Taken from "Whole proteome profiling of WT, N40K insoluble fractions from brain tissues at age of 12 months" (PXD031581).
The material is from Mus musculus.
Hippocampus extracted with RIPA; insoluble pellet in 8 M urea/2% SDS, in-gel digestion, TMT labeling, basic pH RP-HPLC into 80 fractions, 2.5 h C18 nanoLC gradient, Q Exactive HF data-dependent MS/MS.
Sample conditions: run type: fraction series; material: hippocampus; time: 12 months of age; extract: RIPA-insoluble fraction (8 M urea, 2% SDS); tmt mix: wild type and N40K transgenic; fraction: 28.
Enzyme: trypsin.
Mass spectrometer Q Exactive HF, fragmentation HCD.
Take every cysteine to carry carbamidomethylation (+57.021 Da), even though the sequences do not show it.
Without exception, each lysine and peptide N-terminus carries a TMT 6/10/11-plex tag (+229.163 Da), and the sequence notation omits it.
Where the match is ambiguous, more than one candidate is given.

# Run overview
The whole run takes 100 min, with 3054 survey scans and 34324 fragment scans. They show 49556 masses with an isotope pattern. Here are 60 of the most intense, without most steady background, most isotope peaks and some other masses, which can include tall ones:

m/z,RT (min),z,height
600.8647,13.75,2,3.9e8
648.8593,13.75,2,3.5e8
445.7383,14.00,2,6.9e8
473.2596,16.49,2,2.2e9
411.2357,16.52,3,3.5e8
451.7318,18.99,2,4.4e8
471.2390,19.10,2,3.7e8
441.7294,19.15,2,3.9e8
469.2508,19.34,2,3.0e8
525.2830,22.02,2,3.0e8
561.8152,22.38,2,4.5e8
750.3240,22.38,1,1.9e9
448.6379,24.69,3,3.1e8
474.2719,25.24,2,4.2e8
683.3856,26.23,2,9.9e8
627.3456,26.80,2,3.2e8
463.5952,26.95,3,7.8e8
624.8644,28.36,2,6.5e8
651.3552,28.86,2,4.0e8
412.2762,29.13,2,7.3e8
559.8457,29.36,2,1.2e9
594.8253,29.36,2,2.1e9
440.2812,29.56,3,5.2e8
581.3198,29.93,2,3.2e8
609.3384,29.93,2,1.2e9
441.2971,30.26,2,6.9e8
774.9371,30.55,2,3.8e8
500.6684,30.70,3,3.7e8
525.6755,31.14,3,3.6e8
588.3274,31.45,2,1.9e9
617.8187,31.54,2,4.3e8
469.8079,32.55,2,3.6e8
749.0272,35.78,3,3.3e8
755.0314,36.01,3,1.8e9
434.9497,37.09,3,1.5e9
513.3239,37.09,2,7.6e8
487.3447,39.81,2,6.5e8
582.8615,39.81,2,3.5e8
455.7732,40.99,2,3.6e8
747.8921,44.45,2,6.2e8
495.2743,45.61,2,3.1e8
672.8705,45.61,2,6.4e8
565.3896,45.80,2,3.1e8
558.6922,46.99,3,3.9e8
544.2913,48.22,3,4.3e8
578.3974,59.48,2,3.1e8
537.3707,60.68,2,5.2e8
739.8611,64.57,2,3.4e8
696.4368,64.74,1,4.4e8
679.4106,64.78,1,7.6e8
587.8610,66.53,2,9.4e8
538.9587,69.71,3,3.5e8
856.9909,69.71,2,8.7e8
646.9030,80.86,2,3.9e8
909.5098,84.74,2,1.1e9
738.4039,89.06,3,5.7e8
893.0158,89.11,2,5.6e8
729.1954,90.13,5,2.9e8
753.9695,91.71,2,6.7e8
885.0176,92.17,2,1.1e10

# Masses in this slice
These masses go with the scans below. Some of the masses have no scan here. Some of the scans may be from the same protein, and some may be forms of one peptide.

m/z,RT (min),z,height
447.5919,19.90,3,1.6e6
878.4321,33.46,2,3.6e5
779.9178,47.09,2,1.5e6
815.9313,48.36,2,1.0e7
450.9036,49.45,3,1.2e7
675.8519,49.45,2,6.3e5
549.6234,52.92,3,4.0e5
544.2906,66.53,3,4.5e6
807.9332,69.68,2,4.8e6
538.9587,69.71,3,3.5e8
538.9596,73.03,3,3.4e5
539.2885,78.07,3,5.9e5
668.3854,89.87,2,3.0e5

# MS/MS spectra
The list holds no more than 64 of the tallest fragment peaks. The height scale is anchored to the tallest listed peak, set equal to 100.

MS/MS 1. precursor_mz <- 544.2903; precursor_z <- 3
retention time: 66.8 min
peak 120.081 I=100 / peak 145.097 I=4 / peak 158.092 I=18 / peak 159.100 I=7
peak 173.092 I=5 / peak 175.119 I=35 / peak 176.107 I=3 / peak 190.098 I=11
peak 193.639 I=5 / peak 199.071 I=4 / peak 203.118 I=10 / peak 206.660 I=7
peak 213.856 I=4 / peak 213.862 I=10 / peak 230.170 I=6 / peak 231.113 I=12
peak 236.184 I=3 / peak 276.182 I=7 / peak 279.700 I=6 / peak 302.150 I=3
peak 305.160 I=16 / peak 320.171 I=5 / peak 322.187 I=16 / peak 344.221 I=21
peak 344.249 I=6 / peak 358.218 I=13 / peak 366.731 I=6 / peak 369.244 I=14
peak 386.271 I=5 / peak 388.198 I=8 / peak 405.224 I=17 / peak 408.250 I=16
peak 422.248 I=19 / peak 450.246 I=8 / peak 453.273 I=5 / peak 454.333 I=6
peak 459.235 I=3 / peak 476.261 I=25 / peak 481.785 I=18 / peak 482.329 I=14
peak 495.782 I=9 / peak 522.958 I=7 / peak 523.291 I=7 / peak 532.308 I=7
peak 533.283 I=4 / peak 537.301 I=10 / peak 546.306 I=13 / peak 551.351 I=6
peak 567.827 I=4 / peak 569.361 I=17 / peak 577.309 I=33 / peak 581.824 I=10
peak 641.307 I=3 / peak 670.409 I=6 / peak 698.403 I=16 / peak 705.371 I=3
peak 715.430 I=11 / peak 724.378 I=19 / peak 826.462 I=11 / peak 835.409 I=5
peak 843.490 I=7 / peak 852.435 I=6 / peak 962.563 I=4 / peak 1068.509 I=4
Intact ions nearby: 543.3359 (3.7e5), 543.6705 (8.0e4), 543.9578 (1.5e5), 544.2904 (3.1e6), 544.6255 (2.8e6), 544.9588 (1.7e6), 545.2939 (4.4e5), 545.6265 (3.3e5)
ID: RISEQFTAM[Oxidation]FR
ID confidence: almost certain, 99%
Ion assignments: 120.08 -> Imm-F; 145.10 -> int(TA-CO); 158.09 -> y1-NH3; 173.09 -> int(TA); 175.12 -> y1; 193.64 -> b1++; 230.17 -> whole tag; 305.16 -> y2-NH3; 322.19 -> y2; 358.22 -> b4++; 386.27 -> b1; 405.22 -> y3-CH4SO; 422.25 -> b5++; 476.26 -> y4-CH4SO; 482.33 -> b2-NH3; 495.78 -> b6++; 522.96 -> parent-CH4SO+++; 523.29 -> parent-CH4SO+++ iso1; 537.30 -> b7-H2O++; 546.31 -> b7++; 569.36 -> b3-NH3; 577.31 -> y5-CH4SO; 581.82 -> b8++; 641.31 -> y5; 698.40 -> b4-NH3; 715.43 -> b4; 724.38 -> y6-CH4SO; 826.46 -> b5-NH3; 843.49 -> b5; 852.44 -> y7-CH4SO; 1068.51 -> y9-CH4SO

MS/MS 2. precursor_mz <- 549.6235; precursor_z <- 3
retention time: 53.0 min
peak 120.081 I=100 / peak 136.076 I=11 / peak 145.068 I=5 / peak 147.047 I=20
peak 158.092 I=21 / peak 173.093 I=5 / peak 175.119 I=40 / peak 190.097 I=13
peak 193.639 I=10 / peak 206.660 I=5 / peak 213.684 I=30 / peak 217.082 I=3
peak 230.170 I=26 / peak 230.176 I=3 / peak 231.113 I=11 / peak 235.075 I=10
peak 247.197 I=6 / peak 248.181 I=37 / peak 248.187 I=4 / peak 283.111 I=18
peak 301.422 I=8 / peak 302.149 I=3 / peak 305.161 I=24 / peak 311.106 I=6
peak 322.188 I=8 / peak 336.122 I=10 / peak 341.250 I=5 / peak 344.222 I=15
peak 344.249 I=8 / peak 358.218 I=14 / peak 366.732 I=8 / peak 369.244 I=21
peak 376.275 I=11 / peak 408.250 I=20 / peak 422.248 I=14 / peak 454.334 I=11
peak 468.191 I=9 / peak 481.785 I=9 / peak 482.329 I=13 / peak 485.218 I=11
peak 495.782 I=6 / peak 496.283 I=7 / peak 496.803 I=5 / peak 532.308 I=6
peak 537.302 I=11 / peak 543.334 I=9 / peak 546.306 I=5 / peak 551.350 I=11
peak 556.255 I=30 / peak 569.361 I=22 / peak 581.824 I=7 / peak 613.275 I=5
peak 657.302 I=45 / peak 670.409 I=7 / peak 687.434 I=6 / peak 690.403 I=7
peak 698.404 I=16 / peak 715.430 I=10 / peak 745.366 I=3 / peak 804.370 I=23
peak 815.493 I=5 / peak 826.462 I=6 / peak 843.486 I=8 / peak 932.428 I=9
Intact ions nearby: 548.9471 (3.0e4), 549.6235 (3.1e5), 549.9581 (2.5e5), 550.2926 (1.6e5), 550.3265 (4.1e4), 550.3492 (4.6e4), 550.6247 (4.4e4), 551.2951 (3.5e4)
Relative to scan 1, the neutral mass is about 16.00 Da heavier. Recurring here: that scan's b4++, b5, b5++, b6++, b7++, b8++, y1 and y2. Shifted by that mass: that scan's y5 to 657.30.
ID: RISEQFTAM[Dioxidation]FR
ID confidence: highly likely, 90%
Ion assignments: 120.08 -> Imm-F; 158.09 -> y1-NH3; 173.09 -> int(TA); 175.12 -> y1; 193.64 -> b1++; 217.08 -> int(SE); 230.17 -> whole tag; 235.08 -> int(AM[Dioxidation]); 283.11 -> int(M[Dioxidation]F-CO); 305.16 -> y2-NH3; 311.11 -> int(M[Dioxidation]F); 322.19 -> y2; 336.12 -> int(TAM[Dioxidation]); 358.22 -> b4++; 422.25 -> b5++; 468.19 -> y3-NH3; 482.33 -> b2-NH3; 485.22 -> y3; 495.78 -> b6++; 496.28 -> b6++ iso1; 537.30 -> b7-H2O++; 546.31 -> b7++; 556.26 -> y4; 569.36 -> b3-NH3; 581.82 -> b8++; 657.30 -> y5; 687.43 -> a4; 698.40 -> b4-NH3; 715.43 -> b4; 804.37 -> y6; 815.49 -> a5; 826.46 -> b5-NH3; 843.49 -> b5; 932.43 -> y7

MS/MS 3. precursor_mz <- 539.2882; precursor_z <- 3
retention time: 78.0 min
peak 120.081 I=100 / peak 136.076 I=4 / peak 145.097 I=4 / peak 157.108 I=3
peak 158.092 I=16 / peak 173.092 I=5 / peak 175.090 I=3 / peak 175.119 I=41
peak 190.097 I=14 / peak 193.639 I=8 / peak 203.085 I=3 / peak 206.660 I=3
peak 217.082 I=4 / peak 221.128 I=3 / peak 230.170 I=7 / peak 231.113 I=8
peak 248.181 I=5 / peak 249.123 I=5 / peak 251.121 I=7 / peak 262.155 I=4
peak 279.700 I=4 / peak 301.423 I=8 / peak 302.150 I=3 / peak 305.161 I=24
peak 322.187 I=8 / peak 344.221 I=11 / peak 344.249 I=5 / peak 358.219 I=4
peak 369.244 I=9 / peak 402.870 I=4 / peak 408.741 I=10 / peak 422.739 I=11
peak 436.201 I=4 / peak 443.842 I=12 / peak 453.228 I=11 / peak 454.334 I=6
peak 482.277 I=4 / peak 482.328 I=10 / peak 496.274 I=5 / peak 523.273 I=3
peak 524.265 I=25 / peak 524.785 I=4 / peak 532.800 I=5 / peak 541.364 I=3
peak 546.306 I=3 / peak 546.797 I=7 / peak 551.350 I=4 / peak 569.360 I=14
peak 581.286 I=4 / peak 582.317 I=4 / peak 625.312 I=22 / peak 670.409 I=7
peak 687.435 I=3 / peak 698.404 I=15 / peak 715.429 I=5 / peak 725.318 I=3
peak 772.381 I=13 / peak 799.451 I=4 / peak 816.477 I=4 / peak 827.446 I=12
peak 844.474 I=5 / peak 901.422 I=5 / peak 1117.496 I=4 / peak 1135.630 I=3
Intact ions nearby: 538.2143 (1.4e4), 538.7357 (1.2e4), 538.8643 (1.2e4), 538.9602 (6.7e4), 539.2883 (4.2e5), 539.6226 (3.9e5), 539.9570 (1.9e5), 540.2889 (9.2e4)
Relative to scan 1, the neutral mass is about 15.01 Da lighter. The peaks in common include scan 1's b1++, b4, b4++, y1 and y2.
ID: RISEQ[Deamidated]FTAMFR
ID confidence: almost certain, 99%
Ion assignments: 120.08 -> Imm-F; 145.10 -> int(TA-CO); 157.11 -> y1-H2O; 158.09 -> y1-NH3; 173.09 -> int(TA); 175.09 -> int(AM-CO); 175.12 -> y1; 193.64 -> b1++; 203.09 -> int(AM); 217.08 -> int(SE); 221.13 -> int(FT-CO); 230.17 -> whole tag; 231.11 -> int(FT-H2O); 249.12 -> int(FT); 305.16 -> y2-NH3; 322.19 -> y2; 358.22 -> b4++; 422.74 -> b5++; 436.20 -> y3-NH3; 453.23 -> y3; 482.33 -> b2-NH3; 496.27 -> b6++; 524.27 -> y4; 546.80 -> b7++; 569.36 -> b3-NH3; 582.32 -> b8++; 625.31 -> y5; 687.44 -> a4; 698.40 -> b4-NH3; 715.43 -> b4; 772.38 -> y6; 816.48 -> a5; 827.45 -> b5-NH3; 844.47 -> b5; 901.42 -> y7; 1117.50 -> y9

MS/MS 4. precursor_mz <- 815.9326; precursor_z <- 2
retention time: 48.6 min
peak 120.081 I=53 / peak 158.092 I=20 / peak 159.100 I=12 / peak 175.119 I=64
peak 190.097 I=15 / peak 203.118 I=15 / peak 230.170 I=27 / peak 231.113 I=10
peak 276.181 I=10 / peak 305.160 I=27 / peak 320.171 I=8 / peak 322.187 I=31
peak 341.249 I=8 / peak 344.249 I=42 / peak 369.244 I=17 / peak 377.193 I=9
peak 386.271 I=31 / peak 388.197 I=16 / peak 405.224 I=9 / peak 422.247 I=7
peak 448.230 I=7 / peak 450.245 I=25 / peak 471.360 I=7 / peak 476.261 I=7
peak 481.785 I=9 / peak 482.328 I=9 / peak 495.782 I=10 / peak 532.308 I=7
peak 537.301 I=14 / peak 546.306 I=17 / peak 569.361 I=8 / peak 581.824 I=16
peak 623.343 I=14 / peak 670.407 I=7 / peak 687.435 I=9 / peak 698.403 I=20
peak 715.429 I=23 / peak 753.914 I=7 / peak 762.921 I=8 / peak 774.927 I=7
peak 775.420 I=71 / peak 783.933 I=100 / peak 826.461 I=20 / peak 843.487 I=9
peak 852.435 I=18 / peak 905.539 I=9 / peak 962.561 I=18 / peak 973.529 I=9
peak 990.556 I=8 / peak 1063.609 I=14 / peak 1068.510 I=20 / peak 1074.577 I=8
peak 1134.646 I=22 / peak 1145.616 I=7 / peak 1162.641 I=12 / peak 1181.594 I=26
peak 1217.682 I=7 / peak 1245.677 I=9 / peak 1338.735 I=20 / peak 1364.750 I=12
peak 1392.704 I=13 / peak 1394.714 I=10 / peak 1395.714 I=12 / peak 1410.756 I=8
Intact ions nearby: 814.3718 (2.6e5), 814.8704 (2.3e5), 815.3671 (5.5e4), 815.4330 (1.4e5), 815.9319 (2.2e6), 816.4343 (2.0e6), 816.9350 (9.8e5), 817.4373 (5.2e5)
The same neutral mass as scan 1, at another charge, but 18 min earlier. The peaks in common include scan 1's b4, b5, b5++, b6++, b7++, b8++, y1 and y2.
ID: RISEQFTAM[Oxidation]FR
ID confidence: almost certain, 99%
Ion assignments: 120.08 -> Imm-F; 158.09 -> y1-NH3; 175.12 -> y1; 230.17 -> whole tag; 305.16 -> y2-NH3; 322.19 -> y2; 386.27 -> b1; 405.22 -> y3-CH4SO; 422.25 -> b5++; 471.36 -> a2; 476.26 -> y4-CH4SO; 482.33 -> b2-NH3; 495.78 -> b6++; 537.30 -> b7-H2O++; 546.31 -> b7++; 569.36 -> b3-NH3; 581.82 -> b8++; 687.44 -> a4; 698.40 -> b4-NH3; 715.43 -> b4; 783.93 -> parent-CH4SO++; 826.46 -> b5-NH3; 843.49 -> b5; 852.44 -> y7-CH4SO; 962.56 -> a6; 973.53 -> b6-NH3; 990.56 -> b6; 1068.51 -> y9-CH4SO; 1074.58 -> b7-NH3; 1134.65 -> a8; 1145.62 -> b8-NH3; 1162.64 -> b8; 1181.59 -> y10-CH4SO; 1245.68 -> b9-CH4SO

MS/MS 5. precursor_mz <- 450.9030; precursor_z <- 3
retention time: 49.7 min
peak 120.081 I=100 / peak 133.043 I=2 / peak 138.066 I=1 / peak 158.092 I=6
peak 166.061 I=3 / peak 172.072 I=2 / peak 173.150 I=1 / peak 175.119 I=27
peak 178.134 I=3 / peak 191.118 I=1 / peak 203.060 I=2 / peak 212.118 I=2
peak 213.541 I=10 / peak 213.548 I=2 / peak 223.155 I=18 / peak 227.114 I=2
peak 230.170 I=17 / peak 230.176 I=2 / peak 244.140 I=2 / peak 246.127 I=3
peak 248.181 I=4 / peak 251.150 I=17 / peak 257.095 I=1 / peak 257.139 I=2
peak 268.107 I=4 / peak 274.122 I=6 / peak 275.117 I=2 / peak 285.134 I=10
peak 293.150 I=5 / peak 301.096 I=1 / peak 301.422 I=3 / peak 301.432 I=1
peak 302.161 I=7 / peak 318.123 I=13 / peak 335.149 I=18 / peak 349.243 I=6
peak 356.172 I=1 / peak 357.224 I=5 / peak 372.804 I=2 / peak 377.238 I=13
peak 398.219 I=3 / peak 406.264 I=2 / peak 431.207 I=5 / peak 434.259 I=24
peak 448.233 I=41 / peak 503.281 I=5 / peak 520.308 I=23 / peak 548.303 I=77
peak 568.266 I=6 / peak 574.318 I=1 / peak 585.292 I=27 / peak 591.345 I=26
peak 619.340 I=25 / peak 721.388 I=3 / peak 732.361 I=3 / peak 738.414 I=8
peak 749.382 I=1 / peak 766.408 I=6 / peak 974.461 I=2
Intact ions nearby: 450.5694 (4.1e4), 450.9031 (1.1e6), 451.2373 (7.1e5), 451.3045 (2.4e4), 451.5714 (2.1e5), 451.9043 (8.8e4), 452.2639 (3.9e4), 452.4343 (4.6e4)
ID: FGNAFHLCR
ID confidence: almost certain, 99%
Ion assignments: 120.08 -> Imm-F; 133.04 -> Imm-C(cam); 158.09 -> y1-NH3; 172.07 -> int(GN); 175.12 -> y1; 223.16 -> int(HL-CO); 230.17 -> whole tag; 246.13 -> int(LC-CO); 251.15 -> int(HL); 257.14 -> int(FH-CO); 274.12 -> int(LC); 285.13 -> int(FH); 293.15 -> y4++; 318.12 -> y2-NH3; 335.15 -> y2; 349.24 -> a1; 356.17 -> int(AFH); 377.24 -> b1; 398.22 -> int(FHL); 406.26 -> a2; 431.21 -> y3-NH3; 434.26 -> b2; 448.23 -> y3; 520.31 -> a3; 548.30 -> b3; 568.27 -> y4-NH3; 585.29 -> y4; 591.35 -> a4; 619.34 -> b4; 732.36 -> y5; 738.41 -> a5; 749.38 -> b5-NH3; 766.41 -> b5; 974.46 -> y8

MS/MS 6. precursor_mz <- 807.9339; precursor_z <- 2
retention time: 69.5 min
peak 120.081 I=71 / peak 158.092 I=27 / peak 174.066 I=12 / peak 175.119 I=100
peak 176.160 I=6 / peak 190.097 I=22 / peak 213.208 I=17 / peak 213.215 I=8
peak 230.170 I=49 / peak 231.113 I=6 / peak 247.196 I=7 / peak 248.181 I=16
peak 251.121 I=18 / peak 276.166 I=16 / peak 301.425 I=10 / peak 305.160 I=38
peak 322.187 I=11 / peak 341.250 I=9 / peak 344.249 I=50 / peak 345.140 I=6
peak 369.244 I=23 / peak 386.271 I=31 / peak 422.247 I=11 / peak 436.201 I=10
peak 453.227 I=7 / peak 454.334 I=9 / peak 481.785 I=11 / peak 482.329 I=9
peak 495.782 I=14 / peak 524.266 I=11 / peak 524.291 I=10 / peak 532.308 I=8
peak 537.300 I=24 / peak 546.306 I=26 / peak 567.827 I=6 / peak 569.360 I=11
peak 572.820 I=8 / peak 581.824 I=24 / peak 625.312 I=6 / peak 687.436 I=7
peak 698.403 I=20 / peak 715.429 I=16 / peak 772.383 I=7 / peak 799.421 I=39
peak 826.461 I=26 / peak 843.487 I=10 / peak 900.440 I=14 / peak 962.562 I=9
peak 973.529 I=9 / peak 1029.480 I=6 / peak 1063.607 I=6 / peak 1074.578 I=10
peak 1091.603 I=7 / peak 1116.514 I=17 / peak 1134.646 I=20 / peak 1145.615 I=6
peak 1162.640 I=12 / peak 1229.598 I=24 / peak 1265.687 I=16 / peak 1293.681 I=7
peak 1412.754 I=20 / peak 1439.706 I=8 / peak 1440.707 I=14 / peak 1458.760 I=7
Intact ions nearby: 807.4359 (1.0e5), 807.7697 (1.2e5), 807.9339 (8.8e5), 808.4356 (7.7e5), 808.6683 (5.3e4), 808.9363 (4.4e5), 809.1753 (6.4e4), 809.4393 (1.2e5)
Against scan 3, the neutral mass is about 0.99 Da lighter. Recurring here: scan 3's b4, y1, y2, y3, y4, y5 and y6. Moved by the same mass, divided by the ion's charge: scan 3's b5 to 843.49, b5++ to 422.25, b6++ to 495.78, b7++ to 546.31, b8++ to 581.82.
ID: RISEQFTAMFR
ID confidence: almost certain, 99%
Ion assignments: 120.08 -> Imm-F; 158.09 -> y1-NH3; 175.12 -> y1; 230.17 -> whole tag; 305.16 -> y2-NH3; 322.19 -> y2; 345.14 -> int(SEQ); 386.27 -> b1; 422.25 -> b5++; 436.20 -> y3-NH3; 453.23 -> y3; 482.33 -> b2-NH3; 495.78 -> b6++; 524.27 -> y4; 537.30 -> b7-H2O++; 546.31 -> b7++; 569.36 -> b3-NH3; 572.82 -> b8-H2O++; 581.82 -> b8++; 625.31 -> y5; 687.44 -> a4; 698.40 -> b4-NH3; 715.43 -> b4; 772.38 -> y6; 799.42 -> parent-NH3++; 826.46 -> b5-NH3; 843.49 -> b5; 900.44 -> y7; 973.53 -> b6-NH3; 1029.48 -> y8; 1063.61 -> a7; 1074.58 -> b7-NH3; 1091.60 -> b7; 1116.51 -> y9; 1134.65 -> a8; 1145.62 -> b8-NH3; 1162.64 -> b8; 1229.60 -> y10; 1265.69 -> a9; 1293.68 -> b9

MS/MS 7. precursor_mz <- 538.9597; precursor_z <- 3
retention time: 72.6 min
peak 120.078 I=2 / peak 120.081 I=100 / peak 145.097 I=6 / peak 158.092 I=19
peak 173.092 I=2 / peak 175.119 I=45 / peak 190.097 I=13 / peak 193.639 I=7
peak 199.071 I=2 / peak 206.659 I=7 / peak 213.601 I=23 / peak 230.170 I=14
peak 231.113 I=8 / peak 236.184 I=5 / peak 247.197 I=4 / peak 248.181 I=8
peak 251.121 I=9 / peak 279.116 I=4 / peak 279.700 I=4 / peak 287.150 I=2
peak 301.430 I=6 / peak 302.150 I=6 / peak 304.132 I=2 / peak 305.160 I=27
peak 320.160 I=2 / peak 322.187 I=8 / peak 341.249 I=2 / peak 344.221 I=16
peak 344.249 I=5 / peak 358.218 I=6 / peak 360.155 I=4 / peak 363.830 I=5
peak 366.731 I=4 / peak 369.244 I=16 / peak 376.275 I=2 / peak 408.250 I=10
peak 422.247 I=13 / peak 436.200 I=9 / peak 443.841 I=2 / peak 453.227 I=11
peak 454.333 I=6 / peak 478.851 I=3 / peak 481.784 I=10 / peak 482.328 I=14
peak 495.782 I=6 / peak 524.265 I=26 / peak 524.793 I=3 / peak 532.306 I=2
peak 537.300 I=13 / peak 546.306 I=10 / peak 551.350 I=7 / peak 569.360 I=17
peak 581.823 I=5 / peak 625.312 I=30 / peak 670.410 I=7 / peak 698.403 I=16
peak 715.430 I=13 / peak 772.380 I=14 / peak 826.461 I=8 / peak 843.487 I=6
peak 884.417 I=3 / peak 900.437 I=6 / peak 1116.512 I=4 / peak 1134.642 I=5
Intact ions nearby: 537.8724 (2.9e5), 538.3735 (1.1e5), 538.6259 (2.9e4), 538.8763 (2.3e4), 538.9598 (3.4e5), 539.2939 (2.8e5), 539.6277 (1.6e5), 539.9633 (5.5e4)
Same neutral mass as scan 6, in a different charge state, but 3 min later. Recurring here: that scan's y1, y2, y3, y4, y5, y6, y7 and y9.
ID: RISEQFTAMFR
ID confidence: almost certain, 99%
Ion assignments: 120.08 -> Imm-F; 145.10 -> int(TA-CO); 158.09 -> y1-NH3; 173.09 -> int(TA); 175.12 -> y1; 193.64 -> b1++; 230.17 -> whole tag; 251.12 -> int(MF-CO); 279.12 -> int(MF); 302.15 -> int(FTA-H2O); 304.13 -> int(TAM); 305.16 -> y2-NH3; 320.16 -> int(FTA); 322.19 -> y2; 358.22 -> b4++; 422.25 -> b5++; 436.20 -> y3-NH3; 453.23 -> y3; 482.33 -> b2-NH3; 495.78 -> b6++; 524.27 -> y4; 537.30 -> b7-H2O++; 546.31 -> b7++; 569.36 -> b3-NH3; 581.82 -> b8++; 625.31 -> y5; 698.40 -> b4-NH3; 715.43 -> b4; 772.38 -> y6; 826.46 -> b5-NH3; 843.49 -> b5; 900.44 -> y7; 1116.51 -> y9

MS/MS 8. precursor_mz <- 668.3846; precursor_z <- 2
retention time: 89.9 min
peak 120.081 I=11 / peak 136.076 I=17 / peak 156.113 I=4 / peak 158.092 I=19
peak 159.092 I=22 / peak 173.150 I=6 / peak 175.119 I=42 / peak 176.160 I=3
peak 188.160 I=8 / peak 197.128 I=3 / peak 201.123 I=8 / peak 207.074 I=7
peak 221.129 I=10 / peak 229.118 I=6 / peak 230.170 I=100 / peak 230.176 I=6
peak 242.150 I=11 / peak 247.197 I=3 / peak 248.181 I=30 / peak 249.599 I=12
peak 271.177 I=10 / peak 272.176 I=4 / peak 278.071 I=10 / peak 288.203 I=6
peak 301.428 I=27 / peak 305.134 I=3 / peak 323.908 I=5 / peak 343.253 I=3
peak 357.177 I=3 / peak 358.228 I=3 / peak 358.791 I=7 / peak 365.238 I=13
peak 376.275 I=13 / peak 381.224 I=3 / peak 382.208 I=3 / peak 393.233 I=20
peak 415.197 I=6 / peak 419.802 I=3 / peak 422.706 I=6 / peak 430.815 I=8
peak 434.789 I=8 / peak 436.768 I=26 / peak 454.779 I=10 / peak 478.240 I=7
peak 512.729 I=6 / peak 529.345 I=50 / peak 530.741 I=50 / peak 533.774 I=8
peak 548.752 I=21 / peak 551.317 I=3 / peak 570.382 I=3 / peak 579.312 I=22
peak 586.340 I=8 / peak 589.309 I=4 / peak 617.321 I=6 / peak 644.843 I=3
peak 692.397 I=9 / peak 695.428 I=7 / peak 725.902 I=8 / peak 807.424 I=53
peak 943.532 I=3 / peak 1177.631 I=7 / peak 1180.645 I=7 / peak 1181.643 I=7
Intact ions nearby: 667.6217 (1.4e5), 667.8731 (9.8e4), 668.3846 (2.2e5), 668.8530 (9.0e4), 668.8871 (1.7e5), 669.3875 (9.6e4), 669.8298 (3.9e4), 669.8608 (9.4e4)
ID: YWIDIQLR
ID confidence: almost certain, 99%
Ion assignments: 136.08 -> Imm-Y; 158.09 -> y1-NH3; 159.09 -> Imm-W; 175.12 -> y1; 230.17 -> whole tag; 271.18 -> y2-NH3; 288.20 -> y2; 357.18 -> int(DIQ); 365.24 -> a1; 393.23 -> b1; 415.20 -> int(WID); 529.35 -> y4; 551.32 -> a2; 579.31 -> b2; 692.40 -> b3; 807.42 -> b4; 943.53 -> y7

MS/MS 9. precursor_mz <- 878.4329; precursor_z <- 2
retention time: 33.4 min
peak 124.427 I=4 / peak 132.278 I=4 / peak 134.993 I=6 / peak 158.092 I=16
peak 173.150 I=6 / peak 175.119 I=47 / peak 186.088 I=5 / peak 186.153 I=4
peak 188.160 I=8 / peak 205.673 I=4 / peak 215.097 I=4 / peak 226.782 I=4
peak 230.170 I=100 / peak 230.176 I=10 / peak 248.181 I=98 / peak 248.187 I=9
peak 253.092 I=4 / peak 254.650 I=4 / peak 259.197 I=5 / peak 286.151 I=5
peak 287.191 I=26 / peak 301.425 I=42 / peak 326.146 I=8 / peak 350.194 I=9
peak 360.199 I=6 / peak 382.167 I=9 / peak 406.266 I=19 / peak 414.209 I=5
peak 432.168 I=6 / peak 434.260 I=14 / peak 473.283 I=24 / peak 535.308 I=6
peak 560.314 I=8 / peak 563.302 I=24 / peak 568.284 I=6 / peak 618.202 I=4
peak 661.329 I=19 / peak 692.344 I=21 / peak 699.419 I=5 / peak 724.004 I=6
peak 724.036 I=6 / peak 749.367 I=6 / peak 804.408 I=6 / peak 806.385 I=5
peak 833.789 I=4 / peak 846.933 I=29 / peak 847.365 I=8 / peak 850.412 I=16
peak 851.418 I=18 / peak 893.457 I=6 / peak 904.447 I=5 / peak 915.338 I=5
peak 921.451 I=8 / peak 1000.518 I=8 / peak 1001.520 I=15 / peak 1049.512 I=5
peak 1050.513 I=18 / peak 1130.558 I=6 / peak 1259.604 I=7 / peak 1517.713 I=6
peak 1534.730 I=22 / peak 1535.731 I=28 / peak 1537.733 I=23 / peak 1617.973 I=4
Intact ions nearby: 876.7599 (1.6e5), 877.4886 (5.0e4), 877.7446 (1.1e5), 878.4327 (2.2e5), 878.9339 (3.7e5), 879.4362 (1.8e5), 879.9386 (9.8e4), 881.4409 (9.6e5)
ID: GFEEGTAQM[Oxidation]SLGQR
ID confidence: almost certain, 99%
Ion assignments: 158.09 -> y1-NH3; 175.12 -> y1; 230.17 -> whole tag; 259.20 -> a1; 286.15 -> y2-NH3; 287.19 -> b1; 360.20 -> y3; 406.27 -> a2; 434.26 -> b2; 473.28 -> y4; 535.31 -> a3; 560.31 -> y5; 563.30 -> b3; 692.34 -> b4; 749.37 -> b5; 850.41 -> b6; 893.46 -> a7; 921.45 -> b7; 1000.52 -> y10-CH4SO; 1049.51 -> b8

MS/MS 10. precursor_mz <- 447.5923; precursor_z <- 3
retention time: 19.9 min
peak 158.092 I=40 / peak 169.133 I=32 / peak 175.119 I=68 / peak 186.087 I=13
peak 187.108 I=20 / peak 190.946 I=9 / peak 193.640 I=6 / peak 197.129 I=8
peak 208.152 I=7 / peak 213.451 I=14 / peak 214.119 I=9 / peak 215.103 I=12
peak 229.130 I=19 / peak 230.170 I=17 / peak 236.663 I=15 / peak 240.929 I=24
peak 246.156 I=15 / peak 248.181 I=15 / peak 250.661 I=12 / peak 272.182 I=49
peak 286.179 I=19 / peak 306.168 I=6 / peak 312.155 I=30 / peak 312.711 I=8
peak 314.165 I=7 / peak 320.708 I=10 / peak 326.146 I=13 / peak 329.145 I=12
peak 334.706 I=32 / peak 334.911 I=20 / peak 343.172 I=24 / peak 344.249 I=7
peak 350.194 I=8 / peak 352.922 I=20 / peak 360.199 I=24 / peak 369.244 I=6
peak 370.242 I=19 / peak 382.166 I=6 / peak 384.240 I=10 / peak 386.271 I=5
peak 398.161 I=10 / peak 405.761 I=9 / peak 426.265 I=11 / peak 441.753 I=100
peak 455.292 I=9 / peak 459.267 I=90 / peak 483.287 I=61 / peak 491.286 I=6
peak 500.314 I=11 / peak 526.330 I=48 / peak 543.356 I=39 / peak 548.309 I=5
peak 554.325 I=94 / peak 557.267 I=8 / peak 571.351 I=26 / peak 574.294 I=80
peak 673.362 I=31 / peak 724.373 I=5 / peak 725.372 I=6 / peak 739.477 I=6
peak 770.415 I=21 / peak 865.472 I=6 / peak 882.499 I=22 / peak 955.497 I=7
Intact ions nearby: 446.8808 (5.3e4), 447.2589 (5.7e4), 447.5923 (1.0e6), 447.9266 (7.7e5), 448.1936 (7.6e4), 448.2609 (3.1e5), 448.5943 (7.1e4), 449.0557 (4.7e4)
ID: RGGAPVDVNAR
ID confidence: almost certain, 99%
Ion assignments: 158.09 -> y1-NH3; 169.13 -> int(PV-CO); 175.12 -> y1; 186.09 -> int(NA); 187.11 -> int(VD-CO); 193.64 -> b1++; 197.13 -> int(PV); 214.12 -> int(VN); 215.10 -> int(VD); 229.13 -> y2-NH3; 230.17 -> whole tag; 246.16 -> y2; 250.66 -> b3++; 286.18 -> b4++; 312.16 -> int(PVD); 329.15 -> int(DVN); 334.71 -> b5++; 343.17 -> y3-NH3; 360.20 -> y3; 384.24 -> b6++; 386.27 -> b1; 426.27 -> b2-NH3; 441.75 -> b7++; 459.27 -> y4; 483.29 -> b3-NH3; 491.29 -> b8++; 500.31 -> b3; 543.36 -> a4; 548.31 -> b9++; 554.33 -> b4-NH3; 557.27 -> y5-NH3; 571.35 -> b4; 574.29 -> y5; 673.36 -> y6; 770.42 -> y7; 865.47 -> b7-NH3; 882.50 -> b7; 955.50 -> y10

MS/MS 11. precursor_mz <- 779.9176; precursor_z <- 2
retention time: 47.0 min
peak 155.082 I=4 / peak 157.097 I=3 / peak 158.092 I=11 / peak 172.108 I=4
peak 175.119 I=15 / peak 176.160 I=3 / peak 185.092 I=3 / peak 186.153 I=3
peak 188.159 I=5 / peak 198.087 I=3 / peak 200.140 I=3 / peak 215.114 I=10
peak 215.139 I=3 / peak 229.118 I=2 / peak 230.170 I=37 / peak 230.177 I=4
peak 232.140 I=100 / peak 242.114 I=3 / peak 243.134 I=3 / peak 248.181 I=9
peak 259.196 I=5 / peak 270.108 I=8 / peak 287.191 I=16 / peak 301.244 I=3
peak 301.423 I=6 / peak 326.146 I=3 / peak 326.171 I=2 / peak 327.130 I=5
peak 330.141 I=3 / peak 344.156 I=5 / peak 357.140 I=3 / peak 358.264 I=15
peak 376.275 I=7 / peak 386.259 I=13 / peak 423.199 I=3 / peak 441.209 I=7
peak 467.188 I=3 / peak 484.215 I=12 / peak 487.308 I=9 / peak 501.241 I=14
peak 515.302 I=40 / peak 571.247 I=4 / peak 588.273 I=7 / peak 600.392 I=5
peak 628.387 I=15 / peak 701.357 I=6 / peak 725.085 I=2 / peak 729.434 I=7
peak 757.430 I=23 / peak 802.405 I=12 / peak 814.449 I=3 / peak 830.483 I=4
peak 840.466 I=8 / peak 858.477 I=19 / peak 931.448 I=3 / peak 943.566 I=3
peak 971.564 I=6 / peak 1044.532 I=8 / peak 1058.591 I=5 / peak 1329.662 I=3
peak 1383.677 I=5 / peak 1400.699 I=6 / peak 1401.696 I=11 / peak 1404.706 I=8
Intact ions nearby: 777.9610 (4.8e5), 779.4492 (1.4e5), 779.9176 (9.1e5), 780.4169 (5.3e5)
ID: GVEIETISPGDGR
ID confidence: almost certain, 99%
Ion assignments: 155.08 -> int(PG); 157.10 -> int(SP-CO); 158.09 -> y1-NH3; 175.12 -> y1; 185.09 -> int(SP); 215.11 -> y2-NH3; 215.14 -> int(TI); 229.12 -> int(VE); 230.17 -> whole tag; 232.14 -> y2; 242.11 -> int(SPG); 243.13 -> int(EI); 259.20 -> a1; 270.11 -> int(PGD); 287.19 -> b1; 327.13 -> int(PGDG); 330.14 -> y3-NH3; 357.14 -> int(SPGD); 358.26 -> a2; 386.26 -> b2; 484.22 -> y5-NH3; 487.31 -> a3; 501.24 -> y5; 515.30 -> b3; 571.25 -> y6-NH3; 588.27 -> y6; 600.39 -> a4; 628.39 -> b4; 701.36 -> y7; 729.43 -> a5; 757.43 -> b5; 802.41 -> y8; 830.48 -> a6; 840.47 -> b6-H2O; 858.48 -> b6; 931.45 -> y9; 943.57 -> a7; 971.56 -> b7; 1044.53 -> y10; 1058.59 -> b8

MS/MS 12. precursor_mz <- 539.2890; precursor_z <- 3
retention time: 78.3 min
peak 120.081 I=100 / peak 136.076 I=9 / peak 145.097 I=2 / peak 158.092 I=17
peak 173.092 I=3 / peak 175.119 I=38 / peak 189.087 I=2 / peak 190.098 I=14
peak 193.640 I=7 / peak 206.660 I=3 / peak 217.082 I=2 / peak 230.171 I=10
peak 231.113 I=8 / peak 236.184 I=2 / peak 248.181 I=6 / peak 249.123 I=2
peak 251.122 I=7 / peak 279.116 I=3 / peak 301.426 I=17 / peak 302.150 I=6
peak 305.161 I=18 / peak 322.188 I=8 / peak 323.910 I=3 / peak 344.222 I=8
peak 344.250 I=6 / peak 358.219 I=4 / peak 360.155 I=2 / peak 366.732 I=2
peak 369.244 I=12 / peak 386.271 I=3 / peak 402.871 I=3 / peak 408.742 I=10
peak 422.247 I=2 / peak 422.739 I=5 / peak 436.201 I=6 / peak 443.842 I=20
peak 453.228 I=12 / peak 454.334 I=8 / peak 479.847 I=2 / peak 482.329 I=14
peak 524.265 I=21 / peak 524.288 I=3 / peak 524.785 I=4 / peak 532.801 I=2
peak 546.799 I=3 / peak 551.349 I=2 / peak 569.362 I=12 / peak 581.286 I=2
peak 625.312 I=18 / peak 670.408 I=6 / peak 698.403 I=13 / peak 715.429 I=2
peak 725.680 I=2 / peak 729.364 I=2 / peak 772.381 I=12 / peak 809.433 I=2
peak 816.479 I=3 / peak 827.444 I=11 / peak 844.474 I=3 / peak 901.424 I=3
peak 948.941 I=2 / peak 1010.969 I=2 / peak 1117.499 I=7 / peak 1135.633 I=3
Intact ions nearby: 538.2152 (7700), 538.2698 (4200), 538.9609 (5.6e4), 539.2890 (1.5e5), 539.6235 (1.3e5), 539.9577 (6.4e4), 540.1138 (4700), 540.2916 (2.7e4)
Same precursor as scan 3 and at about the same time. Shared peaks include scan 3's y1, y2, y3, y4, y5, y6, y7 and y9.
ID: RISEQ[Deamidated]FTAMFR
ID confidence: almost certain, 99%
Ion assignments: 120.08 -> Imm-F; 145.10 -> int(TA-CO); 158.09 -> y1-NH3; 173.09 -> int(TA); 175.12 -> y1; 189.09 -> int(SE-CO); 193.64 -> b1++; 217.08 -> int(SE); 230.17 -> whole tag; 231.11 -> int(FT-H2O); 249.12 -> int(FT); 251.12 -> int(MF-CO); 279.12 -> int(MF); 305.16 -> y2-NH3; 322.19 -> y2; 358.22 -> b4++; 386.27 -> b1; 422.74 -> b5++; 436.20 -> y3-NH3; 453.23 -> y3; 482.33 -> b2-NH3; 524.27 -> y4; 546.80 -> b7++; 569.36 -> b3-NH3; 625.31 -> y5; 698.40 -> b4-NH3; 715.43 -> b4; 772.38 -> y6; 816.48 -> a5; 827.44 -> b5-NH3; 844.47 -> b5; 901.42 -> y7; 1117.50 -> y9

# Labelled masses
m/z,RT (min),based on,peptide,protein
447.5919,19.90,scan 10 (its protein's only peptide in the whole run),RGGAPVDVNAR,Sowaha (rests on one peptide)
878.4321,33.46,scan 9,GFEEGTAQM[Oxidation]SLGQR,Fkbp1b
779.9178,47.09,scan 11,GVEIETISPGDGR,Fkbp1b
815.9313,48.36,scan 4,RISEQFTAM[Oxidation]FR,Tubb2a (or a close relative)
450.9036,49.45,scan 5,FGNAFHLCR,Prpf8
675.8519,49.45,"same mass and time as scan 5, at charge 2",FGNAFHLCR,Prpf8
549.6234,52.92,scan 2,RISEQFTAM[Dioxidation]FR,Tubb2a (or a close relative)
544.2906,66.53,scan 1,RISEQFTAM[Oxidation]FR,Tubb2a (or a close relative)
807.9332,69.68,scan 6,RISEQFTAMFR,Tubb2a (or a close relative)
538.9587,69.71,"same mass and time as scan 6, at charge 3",RISEQFTAMFR,Tubb2a (or a close relative)
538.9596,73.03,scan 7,RISEQFTAMFR,Tubb2a (or a close relative)
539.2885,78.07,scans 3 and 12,RISEQ[Deamidated]FTAMFR,Tubb2a (or a close relative)
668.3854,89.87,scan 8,YWIDIQLR,Prpf8

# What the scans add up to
- Scans 5 and 8: 2 peptides of Pre-mRNA-processing-splicing factor 8 (Prpf8, Q99PV0). These scans cover residues 540-548 and 1660-1667 of its 2335 residues.
- Scans 9 and 11: 2 peptides of Peptidyl-prolyl cis-trans isomerase FKBP1B (Fkbp1b, Q9Z2I2). These scans cover residues 2-14 and 59-72 of its 108 residues.